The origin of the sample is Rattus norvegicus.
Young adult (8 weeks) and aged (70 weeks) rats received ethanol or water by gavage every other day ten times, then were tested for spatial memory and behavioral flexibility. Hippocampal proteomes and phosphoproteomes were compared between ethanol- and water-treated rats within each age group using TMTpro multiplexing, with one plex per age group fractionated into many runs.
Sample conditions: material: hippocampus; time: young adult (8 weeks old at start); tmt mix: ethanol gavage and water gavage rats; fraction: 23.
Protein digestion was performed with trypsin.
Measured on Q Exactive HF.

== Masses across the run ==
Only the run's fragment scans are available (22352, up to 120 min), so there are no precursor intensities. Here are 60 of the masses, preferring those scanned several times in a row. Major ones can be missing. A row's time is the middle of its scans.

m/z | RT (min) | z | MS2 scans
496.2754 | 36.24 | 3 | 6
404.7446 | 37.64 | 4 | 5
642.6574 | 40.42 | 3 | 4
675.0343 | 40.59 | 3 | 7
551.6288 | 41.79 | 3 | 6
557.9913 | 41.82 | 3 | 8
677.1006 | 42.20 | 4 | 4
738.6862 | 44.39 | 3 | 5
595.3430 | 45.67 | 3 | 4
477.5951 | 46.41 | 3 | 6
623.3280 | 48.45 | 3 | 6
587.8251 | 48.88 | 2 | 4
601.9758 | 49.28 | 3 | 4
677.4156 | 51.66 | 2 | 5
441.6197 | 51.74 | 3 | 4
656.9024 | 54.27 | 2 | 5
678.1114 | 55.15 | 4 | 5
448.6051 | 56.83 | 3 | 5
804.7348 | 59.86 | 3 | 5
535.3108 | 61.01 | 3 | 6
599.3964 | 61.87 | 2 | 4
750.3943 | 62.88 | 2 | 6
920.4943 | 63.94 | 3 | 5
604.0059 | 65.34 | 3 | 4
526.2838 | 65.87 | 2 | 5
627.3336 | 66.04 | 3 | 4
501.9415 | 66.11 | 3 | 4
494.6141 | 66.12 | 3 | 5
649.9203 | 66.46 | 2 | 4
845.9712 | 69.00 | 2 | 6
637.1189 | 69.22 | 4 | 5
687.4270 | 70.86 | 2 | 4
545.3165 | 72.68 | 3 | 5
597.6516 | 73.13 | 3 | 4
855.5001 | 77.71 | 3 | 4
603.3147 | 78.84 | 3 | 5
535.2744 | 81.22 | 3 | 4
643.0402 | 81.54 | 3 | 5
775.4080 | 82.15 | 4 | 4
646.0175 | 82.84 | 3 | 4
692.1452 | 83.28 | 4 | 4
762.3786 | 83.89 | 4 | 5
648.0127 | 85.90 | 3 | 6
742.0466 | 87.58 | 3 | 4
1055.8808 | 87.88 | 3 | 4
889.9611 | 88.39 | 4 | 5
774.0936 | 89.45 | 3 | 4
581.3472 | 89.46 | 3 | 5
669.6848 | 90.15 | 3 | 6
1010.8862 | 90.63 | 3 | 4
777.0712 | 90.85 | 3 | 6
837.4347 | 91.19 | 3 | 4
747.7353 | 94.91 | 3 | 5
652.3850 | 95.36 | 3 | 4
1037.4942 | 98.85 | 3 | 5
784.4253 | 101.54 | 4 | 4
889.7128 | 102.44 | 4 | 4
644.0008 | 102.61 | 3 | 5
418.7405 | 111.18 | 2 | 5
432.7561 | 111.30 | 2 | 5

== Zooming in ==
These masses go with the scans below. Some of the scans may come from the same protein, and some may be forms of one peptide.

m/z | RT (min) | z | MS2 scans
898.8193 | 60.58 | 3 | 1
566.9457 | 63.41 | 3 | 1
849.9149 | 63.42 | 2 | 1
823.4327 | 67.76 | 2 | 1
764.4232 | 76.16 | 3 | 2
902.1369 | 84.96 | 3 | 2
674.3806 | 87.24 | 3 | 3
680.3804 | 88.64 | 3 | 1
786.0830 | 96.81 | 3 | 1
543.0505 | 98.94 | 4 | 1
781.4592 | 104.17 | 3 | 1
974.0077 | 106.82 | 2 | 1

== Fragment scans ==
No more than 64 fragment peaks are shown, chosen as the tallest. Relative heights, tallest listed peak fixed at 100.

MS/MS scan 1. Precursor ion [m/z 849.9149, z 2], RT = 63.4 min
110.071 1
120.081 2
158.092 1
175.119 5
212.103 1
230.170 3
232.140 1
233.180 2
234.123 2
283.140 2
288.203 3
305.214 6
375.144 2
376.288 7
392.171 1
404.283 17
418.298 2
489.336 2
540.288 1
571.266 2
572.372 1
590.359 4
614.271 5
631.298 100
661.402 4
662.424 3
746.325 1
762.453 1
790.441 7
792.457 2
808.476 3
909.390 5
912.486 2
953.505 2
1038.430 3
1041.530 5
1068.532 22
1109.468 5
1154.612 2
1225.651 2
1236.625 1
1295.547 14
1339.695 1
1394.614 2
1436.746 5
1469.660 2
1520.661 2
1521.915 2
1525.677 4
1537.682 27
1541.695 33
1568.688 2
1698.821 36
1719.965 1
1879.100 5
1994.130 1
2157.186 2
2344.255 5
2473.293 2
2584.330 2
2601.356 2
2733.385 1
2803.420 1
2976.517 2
Fragment annotation: y_1 175.119 | y_2 232.140 | y_3 392.171 | y_6 631.298 | y_7 746.325 | y_8 909.390 | y_9 1038.430 | y_10 1109.468 | y_11 1295.547 | b_1 404.283 | b_2 590.359 | b_3 661.402 | b_4 790.441 | b_5 953.505 | b_6 1068.532 | b_8 1236.625 | y_1-17 158.092 | y_3-17 375.144 | y_6-17 614.271 | a_1 376.288 | precursor 1698.821 | cleaved tag 305.214
Top candidate: [TMTpro]-VWAEYDPAAC[Carbamidomethyl]GR (prob. 0.99)
Protein: Voltage-dependent P/Q-type calcium channel subunit alpha-1A (Cacna1a, P54282) (or a close relative)

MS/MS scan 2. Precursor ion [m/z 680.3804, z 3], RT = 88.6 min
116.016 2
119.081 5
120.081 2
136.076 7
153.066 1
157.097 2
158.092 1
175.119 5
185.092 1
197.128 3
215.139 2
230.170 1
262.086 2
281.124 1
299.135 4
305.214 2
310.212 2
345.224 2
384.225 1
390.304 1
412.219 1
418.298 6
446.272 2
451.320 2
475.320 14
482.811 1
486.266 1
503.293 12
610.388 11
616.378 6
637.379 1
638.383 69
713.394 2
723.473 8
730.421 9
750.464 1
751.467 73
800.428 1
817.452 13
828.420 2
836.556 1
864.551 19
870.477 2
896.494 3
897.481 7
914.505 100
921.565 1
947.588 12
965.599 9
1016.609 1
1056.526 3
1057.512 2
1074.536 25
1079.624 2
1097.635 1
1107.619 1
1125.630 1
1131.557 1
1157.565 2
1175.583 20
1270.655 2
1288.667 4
Fragment annotation: y_1 175.119 | y_3 345.224 | y_4 446.272 | y_5 503.293 | y_6 616.378 | y_7 730.421 | y_8 817.452 | y_9 914.505 | y_10 1074.536 | y_11 1175.583 | y_12 1288.667 | b_1 418.298 | b_2 475.320 | b_3 638.383 | b_4 751.467 | b_5 864.551 | b_6 965.599 | b_7 1125.630 | y_1-17 158.092 | y_5-17 486.266 | y_7-17 713.394 | y_8-17 800.428 | y_9-18 896.494 | y_9-17 897.481 | y_10-18 1056.526 | y_10-17 1057.512 | y_11-18 1157.565 | y_12-18 1270.655 | b_6-18 947.588 | b_7-18 1107.619 | a_1 390.304 | a_3 610.388 | a_4 723.473 | a_5 836.556 | a_7 1097.635 | PS-28 internal 157.097 | PS internal 185.092 | LT-18 internal 197.128 | LT internal 215.139 | TC[Carbamidomethyl] internal 262.086 | PSN-18 internal 281.124 | PSN internal 299.135 | PSNL internal 412.219 | imm. Y 136.076 | cleaved tag 305.214
Top candidate: [TMTpro]-LGYILTC[Carbamidomethyl]PSNLGTGLR (prob. 0.99)
Protein: Creatine kinase B-type (Ckb, P07335) (or a close relative)

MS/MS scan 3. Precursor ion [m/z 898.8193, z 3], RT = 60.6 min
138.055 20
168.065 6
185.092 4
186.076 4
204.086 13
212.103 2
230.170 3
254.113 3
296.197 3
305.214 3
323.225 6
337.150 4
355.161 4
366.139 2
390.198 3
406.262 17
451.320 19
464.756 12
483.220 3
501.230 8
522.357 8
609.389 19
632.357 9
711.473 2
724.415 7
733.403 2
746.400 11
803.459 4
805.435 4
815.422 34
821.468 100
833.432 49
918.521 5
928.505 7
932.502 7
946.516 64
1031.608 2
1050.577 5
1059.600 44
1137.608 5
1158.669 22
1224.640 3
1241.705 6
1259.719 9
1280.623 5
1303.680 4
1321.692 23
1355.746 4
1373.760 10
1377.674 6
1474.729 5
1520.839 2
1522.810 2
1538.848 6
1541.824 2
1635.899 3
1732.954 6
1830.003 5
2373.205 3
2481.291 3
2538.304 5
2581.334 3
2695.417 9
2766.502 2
Fragment annotation: y_1 451.320 | y_2 522.357 | y_3 609.389 | y_4 724.415 | y_5 821.468 | y_7 1050.577 | y_8 1137.608 | y_9 1224.640 | y_10 1321.692 | b_1 406.262 | b_3 632.357 | b_4 746.400 | b_5 833.432 | b_6 946.516 | b_7 1059.600 | b_8 1158.669 | b_9 1259.719 | b_10 1373.760 | y_5-18 803.459 | y_6-17 932.502 | y_10-18 1303.680 | b_5-18 815.422 | b_6-18 928.505 | b_9-18 1241.705 | b_10-18 1355.746 | a_5 805.435 | a_6 918.521 | a_7 1031.608 | PS internal 185.092 | NP internal 212.103 | PSSTQ internal 501.230 | cleaved tag 305.214
Top candidate: [TMTpro]-TPENSLIVTNPSSTQPN[Deamidated]SAK[TMTpro] (prob. 0.99)
Protein: Voltage-dependent P/Q-type calcium channel subunit alpha-1A (Cacna1a, P54282)

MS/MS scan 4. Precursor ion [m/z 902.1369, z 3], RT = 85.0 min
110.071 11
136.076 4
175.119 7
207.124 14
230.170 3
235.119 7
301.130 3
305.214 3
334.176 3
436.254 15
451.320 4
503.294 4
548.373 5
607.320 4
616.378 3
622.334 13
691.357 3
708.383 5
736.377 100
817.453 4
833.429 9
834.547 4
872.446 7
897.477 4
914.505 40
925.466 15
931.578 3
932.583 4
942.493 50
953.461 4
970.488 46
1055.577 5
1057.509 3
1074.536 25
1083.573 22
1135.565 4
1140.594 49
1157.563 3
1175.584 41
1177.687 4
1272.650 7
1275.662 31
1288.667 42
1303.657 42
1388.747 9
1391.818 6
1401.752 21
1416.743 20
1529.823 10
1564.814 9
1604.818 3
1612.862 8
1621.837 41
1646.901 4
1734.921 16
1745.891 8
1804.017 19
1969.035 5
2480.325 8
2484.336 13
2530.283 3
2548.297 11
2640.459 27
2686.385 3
Against scan 2, the neutral mass is about 665.27 Da heavier. Recurring here: scan 2's y_1, y_5, y_6, y_8, y_9, y_10, y_11 and y_12. Moved by the same mass: scan 2's b_1 to 1083.573 (b_6 here), b_2 to 1140.594 (b_7 here), b_3 to 1303.657 (b_8 here), b_4 to 1416.743 (b_9 here), b_5 to 1529.823 (b_10 here).
Fragment annotation: y_1 175.119 | y_5 503.294 | y_6 616.378 | y_8 817.453 | y_9 914.505 | y_10 1074.536 | y_11 1175.584 | y_12 1288.667 | y_13 1401.752 | y_14 1564.814 | y_15 1621.837 | y_16 1734.921 | y_18 1969.035 | b_1 436.254 | b_2 622.334 | b_3 736.377 | b_4 833.429 | b_5 970.488 | b_6 1083.573 | b_7 1140.594 | b_8 1303.657 | b_9 1416.743 | b_10 1529.823 | b_20 2530.283 | y_9-17 897.477 | y_10-17 1057.509 | y_11-18 1157.563 | y_15-17 1604.818 | b_5-17 953.461 | b_11-18 1612.862 | a_3 708.383 | a_5 942.493 | a_6 1055.577 | a_8 1275.662 | a_9 1388.747 | PH-28 internal 207.124 | PH internal 235.119 | WN internal 301.130 | LGY internal 334.176 | imm. H 110.071 | imm. Y 136.076 | cleaved tag 305.214
Top candidate: [TMTpro]-MWNPHLGYILTC[Carbamidomethyl]PSNLGTGLR (prob. 0.99)
Protein: Creatine kinase B-type (Ckb, P07335)

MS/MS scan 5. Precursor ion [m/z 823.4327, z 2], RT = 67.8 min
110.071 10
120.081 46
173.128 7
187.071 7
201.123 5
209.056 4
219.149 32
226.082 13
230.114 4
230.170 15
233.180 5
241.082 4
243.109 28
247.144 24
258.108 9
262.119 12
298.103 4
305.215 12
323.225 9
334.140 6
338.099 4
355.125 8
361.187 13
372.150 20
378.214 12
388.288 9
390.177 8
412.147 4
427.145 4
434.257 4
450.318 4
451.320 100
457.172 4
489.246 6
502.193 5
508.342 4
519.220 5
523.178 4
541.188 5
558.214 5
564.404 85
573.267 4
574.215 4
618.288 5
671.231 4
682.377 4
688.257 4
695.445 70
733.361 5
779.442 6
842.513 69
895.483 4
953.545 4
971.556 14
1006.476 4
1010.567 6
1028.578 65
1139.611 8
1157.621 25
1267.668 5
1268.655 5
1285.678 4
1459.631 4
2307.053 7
Fragment annotation: y_1 451.320 | y_2 564.404 | y_3 695.445 | y_4 842.513 | y_5 971.556 | y_6 1028.578 | y_7 1157.621 | y_8 1285.678 | b_2 247.144 | b_3 361.187 | b_4 489.246 | b_5 618.288 | y_5-18 953.545 | y_6-18 1010.567 | y_7-18 1139.611 | y_8-18 1267.668 | y_8-17 1268.655 | a_2 219.149 | EG internal 187.071 | QE-28 internal 230.114 | NQ internal 243.109 | QE internal 258.108 | FN internal 262.119 | GEF internal 334.140 | NQE internal 372.150 | FNQ internal 390.177 | FNQE internal 519.220 | imm. F 120.081 | cleaved tag 305.215
Top candidate: VFNQEGEFMLK[TMTpro] (prob. 0.99)
Protein: Tripartite motif-containing protein 2 (Trim2, D3ZQG6)

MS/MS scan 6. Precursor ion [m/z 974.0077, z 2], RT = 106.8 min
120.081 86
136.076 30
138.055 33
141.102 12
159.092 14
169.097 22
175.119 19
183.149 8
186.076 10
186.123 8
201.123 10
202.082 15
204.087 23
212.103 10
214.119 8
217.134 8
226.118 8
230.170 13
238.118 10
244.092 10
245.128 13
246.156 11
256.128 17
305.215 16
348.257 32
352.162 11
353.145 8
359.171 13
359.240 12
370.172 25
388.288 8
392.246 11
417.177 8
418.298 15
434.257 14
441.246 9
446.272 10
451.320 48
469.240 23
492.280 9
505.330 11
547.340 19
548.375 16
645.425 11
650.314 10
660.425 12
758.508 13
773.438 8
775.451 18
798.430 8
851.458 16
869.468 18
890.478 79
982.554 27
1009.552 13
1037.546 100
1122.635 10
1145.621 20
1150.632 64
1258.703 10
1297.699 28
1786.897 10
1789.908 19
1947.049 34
Fragment annotation: y_6 650.314 | b_1 434.257 | b_2 547.340 | b_3 660.425 | b_4 775.451 | b_5 890.478 | b_6 1037.546 | b_7 1150.632 | b_8 1297.699 | a_6 1009.552 | a_7 1122.635 | PAS-18 internal 238.118 | PAS internal 256.128 | PASN internal 370.172 | PASNV internal 469.240 | imm. F 120.081 | imm. Y 136.076 | cleaved tag 305.215
Top candidate: [TMTpro]-ELIDDFIFPASNVY (prob. 0.99)
Protein: ubiquitinyl hydrolase 1 (Usp9x, A0A0G2K2C7)

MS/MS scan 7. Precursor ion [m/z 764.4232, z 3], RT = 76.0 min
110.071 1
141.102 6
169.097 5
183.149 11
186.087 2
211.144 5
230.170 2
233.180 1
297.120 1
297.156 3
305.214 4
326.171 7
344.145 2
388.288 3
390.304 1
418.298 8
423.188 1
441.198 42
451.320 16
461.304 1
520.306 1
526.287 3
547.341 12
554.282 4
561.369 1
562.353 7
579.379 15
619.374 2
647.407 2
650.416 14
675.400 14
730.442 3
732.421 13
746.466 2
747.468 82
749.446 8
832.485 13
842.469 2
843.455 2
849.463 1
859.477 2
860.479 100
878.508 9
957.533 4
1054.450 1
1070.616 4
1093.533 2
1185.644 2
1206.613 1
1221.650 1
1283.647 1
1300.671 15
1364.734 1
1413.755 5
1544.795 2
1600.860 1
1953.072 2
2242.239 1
Fragment annotation: y_1 451.320 | y_2 579.379 | y_3 650.416 | y_4 747.468 | y_5 878.508 | y_8 1221.650 | b_1 418.298 | b_2 547.341 | b_3 675.400 | b_4 732.421 | b_5 860.479 | b_6 957.533 | b_7 1070.616 | b_8 1185.644 | b_9 1300.671 | b_10 1413.755 | b_11 1544.795 | y_2-18 561.369 | y_2-17 562.353 | y_4-17 730.442 | b_5-18 842.469 | b_5-17 843.455 | b_9-17 1283.647 | a_1 390.304 | a_3 647.407 | a_5 832.485 | PA-28 internal 141.102 | PA internal 169.097 | PI-28 internal 183.149 | QG internal 186.087 | PI internal 211.144 | PAQ internal 297.156 | PID internal 326.171 | IDD internal 344.145 | PIDD internal 441.198 | PIDDL internal 554.282 | cleaved tag 305.214
Top candidate: [TMTpro]-LEQGQPIDDLMPAQK[TMTpro] (prob. 0.99)
Protein: Creatine kinase B-type (Ckb, P07335)

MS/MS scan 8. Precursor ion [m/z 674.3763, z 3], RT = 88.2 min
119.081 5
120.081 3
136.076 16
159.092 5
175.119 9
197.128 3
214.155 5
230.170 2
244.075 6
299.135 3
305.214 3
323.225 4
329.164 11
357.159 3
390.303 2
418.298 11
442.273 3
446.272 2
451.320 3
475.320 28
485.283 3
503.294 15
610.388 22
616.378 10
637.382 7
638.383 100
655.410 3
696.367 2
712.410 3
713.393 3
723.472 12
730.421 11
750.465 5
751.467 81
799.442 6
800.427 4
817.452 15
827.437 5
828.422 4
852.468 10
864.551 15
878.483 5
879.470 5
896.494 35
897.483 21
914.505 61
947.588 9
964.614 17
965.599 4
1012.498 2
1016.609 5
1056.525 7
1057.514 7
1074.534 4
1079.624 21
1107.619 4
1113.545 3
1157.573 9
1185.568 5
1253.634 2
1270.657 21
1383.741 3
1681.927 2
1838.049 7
Fragment annotation: no ion series assigned
Top candidate: no reliable match

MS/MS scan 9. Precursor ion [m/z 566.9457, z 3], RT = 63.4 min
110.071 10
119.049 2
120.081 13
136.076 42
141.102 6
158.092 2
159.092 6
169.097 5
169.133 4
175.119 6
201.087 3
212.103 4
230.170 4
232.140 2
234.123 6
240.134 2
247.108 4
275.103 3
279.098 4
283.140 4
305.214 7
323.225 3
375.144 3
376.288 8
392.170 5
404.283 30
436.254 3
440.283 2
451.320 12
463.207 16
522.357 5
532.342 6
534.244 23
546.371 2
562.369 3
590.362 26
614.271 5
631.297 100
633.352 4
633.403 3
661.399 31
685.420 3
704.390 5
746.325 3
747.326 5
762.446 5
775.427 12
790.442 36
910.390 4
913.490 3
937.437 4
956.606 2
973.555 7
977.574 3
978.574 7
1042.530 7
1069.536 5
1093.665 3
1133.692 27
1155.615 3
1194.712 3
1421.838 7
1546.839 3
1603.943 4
Same neutral mass as scan 1, in a different charge state and at about the same time. Recurring here: scan 1's b_2, b_3, b_4, y_1, y_2, y_3, y_6 and y_7.
Fragment annotation: y_1 175.119 | y_2 232.140 | y_3 392.170 | y_4 463.207 | y_5 534.244 | y_6 631.297 | y_7 746.325 | b_1 404.283 | b_2 590.362 | b_3 661.399 | b_4 790.442 | y_1-17 158.092 | y_3-17 375.144 | y_6-17 614.271 | a_1 376.288 | a_2 562.369 | a_3 633.403 | a_4 762.446 | PA-28 internal 141.102 | PA internal 169.097 | AE internal 201.087 | PAA internal 240.134 | YD internal 279.098 | imm. Y 136.076 | imm. W 159.092 | cleaved tag 305.214
Top candidate: [TMTpro]-VWAEYDPAAC[Carbamidomethyl]GR (prob. 0.99)
Protein: Voltage-dependent P/Q-type calcium channel subunit alpha-1A (Cacna1a, P54282) (or a close relative)

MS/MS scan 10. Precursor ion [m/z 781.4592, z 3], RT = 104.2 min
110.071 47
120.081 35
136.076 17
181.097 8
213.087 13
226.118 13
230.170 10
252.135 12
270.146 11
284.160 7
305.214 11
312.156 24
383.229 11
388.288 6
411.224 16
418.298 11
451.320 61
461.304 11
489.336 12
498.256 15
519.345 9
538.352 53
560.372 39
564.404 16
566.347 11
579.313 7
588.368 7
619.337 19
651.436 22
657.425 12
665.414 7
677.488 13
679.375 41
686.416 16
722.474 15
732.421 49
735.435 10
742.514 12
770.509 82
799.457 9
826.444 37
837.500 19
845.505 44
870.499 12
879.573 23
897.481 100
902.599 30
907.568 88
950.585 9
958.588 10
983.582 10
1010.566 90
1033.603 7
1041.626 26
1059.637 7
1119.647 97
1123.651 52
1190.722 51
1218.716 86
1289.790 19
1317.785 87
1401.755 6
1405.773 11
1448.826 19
Fragment annotation: y_1 451.320 | y_2 538.352 | y_3 651.436 | y_4 722.474 | y_5 837.500 | y_6 950.585 | b_2 519.345 | b_3 679.375 | b_4 826.444 | b_5 897.481 | b_6 1010.566 | b_7 1123.651 | PTA-18 internal 252.135 | PTA internal 270.146 | IPTA internal 383.229 | PTALD internal 498.256 | imm. F 120.081 | cleaved tag 305.214
Top candidate: [TMTpro]-TLC[Carbamidomethyl]FALIPTALDALSK[TMTpro] (prob. 0.99)
Protein: ubiquitinyl hydrolase 1 (Usp9x, A0A0G2K2C7)

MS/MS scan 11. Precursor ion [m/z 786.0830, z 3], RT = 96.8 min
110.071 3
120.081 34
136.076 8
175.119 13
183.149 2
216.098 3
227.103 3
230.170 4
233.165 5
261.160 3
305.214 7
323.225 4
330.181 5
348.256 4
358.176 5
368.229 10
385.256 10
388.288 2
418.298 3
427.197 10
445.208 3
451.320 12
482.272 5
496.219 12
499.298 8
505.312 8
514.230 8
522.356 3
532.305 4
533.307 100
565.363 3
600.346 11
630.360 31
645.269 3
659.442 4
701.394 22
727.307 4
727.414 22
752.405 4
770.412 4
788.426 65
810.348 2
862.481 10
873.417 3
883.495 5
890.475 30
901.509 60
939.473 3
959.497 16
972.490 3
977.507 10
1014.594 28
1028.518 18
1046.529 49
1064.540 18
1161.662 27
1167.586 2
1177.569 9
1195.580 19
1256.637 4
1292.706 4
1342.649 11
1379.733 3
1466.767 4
Fragment annotation: y_1 175.119 | y_3 385.256 | y_4 499.298 | y_5 600.346 | y_6 701.394 | y_7 788.426 | y_8 901.509 | y_9 1014.594 | y_10 1161.662 | y_11 1292.706 | y_12 1379.733 | y_13 1466.767 | b_2 533.307 | b_3 630.360 | b_4 727.414 | b_5 890.475 | b_6 977.507 | b_7 1064.540 | b_8 1195.580 | b_9 1342.649 | y_3-17 368.229 | y_4-17 482.272 | y_7-18 770.412 | y_8-18 883.495 | b_6-18 959.497 | b_7-18 1046.529 | b_8-18 1177.569 | a_2 505.312 | a_5 862.481 | a_8 1167.586 | TN internal 216.098 | FI-28 internal 233.165 | FI internal 261.160 | PPY internal 358.176 | PPYS internal 445.208 | imm. F 120.081 | imm. Y 136.076 | cleaved tag 305.214
Top candidate: [TMTpro]-PMPPYSSMFILSTTNPLR (prob. 0.99)
Protein: Voltage-dependent P/Q-type calcium channel subunit alpha-1A (Cacna1a, P54282)

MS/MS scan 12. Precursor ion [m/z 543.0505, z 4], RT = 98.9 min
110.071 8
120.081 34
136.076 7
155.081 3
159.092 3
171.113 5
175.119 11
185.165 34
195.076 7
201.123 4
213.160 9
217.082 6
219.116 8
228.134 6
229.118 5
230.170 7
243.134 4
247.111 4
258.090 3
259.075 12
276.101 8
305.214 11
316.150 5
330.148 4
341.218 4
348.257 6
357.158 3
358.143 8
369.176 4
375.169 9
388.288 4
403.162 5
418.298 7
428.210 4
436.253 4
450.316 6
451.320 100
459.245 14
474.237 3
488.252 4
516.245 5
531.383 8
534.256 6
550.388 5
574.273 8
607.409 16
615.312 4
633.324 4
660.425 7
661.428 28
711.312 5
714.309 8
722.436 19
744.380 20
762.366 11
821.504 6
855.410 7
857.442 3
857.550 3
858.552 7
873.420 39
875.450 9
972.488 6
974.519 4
Fragment annotation: y_1 451.320 | y_2 550.388 | y_3 607.409 | y_4 722.436 | y_5 821.504 | b_2 171.113 | b_5 534.256 | b_6 633.324 | b_7 762.366 | b_8 875.450 | b_9 974.519 | b_5-18 516.245 | b_6-18 615.312 | b_8-18 857.442 | SEV internal 316.150 | LVQ internal 341.218 | VQM[Oxidation] internal 375.169 | VQM[Oxidation]V internal 474.237 | LVQM[Oxidation] internal 488.252 | imm. F 120.081 | cleaved tag 305.214
Top candidate: LGFSEVELVQM[Oxidation]VVDGVK[TMTpro] (prob. 0.99)
Protein: Creatine kinase B-type (Ckb, P07335)

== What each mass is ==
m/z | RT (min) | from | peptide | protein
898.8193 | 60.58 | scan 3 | [TMTpro]-TPENSLIVTNPSSTQPN[Deamidated]SAK[TMTpro] | Cacna1a
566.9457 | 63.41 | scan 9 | [TMTpro]-VWAEYDPAAC[Carbamidomethyl]GR | Cacna1a (or a close relative)
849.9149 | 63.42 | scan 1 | [TMTpro]-VWAEYDPAAC[Carbamidomethyl]GR | Cacna1a (or a close relative)
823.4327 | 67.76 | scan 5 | VFNQEGEFMLK[TMTpro] | Trim2
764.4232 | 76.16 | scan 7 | [TMTpro]-LEQGQPIDDLMPAQK[TMTpro] | Ckb
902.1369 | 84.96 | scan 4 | [TMTpro]-MWNPHLGYILTC[Carbamidomethyl]PSNLGTGLR | Ckb
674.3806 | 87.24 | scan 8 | not assigned | -
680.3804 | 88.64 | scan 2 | [TMTpro]-LGYILTC[Carbamidomethyl]PSNLGTGLR | Ckb (or a close relative)
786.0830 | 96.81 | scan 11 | [TMTpro]-PMPPYSSMFILSTTNPLR | Cacna1a
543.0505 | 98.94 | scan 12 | LGFSEVELVQM[Oxidation]VVDGVK[TMTpro] | Ckb
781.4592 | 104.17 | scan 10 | [TMTpro]-TLC[Carbamidomethyl]FALIPTALDALSK[TMTpro] | Usp9x
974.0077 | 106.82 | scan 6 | [TMTpro]-ELIDDFIFPASNVY | Usp9x

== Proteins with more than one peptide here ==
- Scans 1, 3, 9 and 11: 3 peptides of Voltage-dependent P/Q-type calcium channel subunit alpha-1A (Cacna1a, P54282). These scans cover residues 1092-1111, 1168-1185 and 1786-1797 of its 2212 residues. 1 of the peptides could also come from a close relative.
- Scans 2, 4, 7 and 12: 4 peptides of Creatine kinase B-type (Ckb, P07335). These scans cover residues 272-292, 342-358 and 367-381 of its 381 residues. 1 of the peptides could also come from a close relative.
- Scans 6 and 10: 2 peptides of ubiquitinyl hydrolase 1 (Usp9x, A0A0G2K2C7). These scans cover residues 1298-1313 and 1466-1479 of its 2559 residues.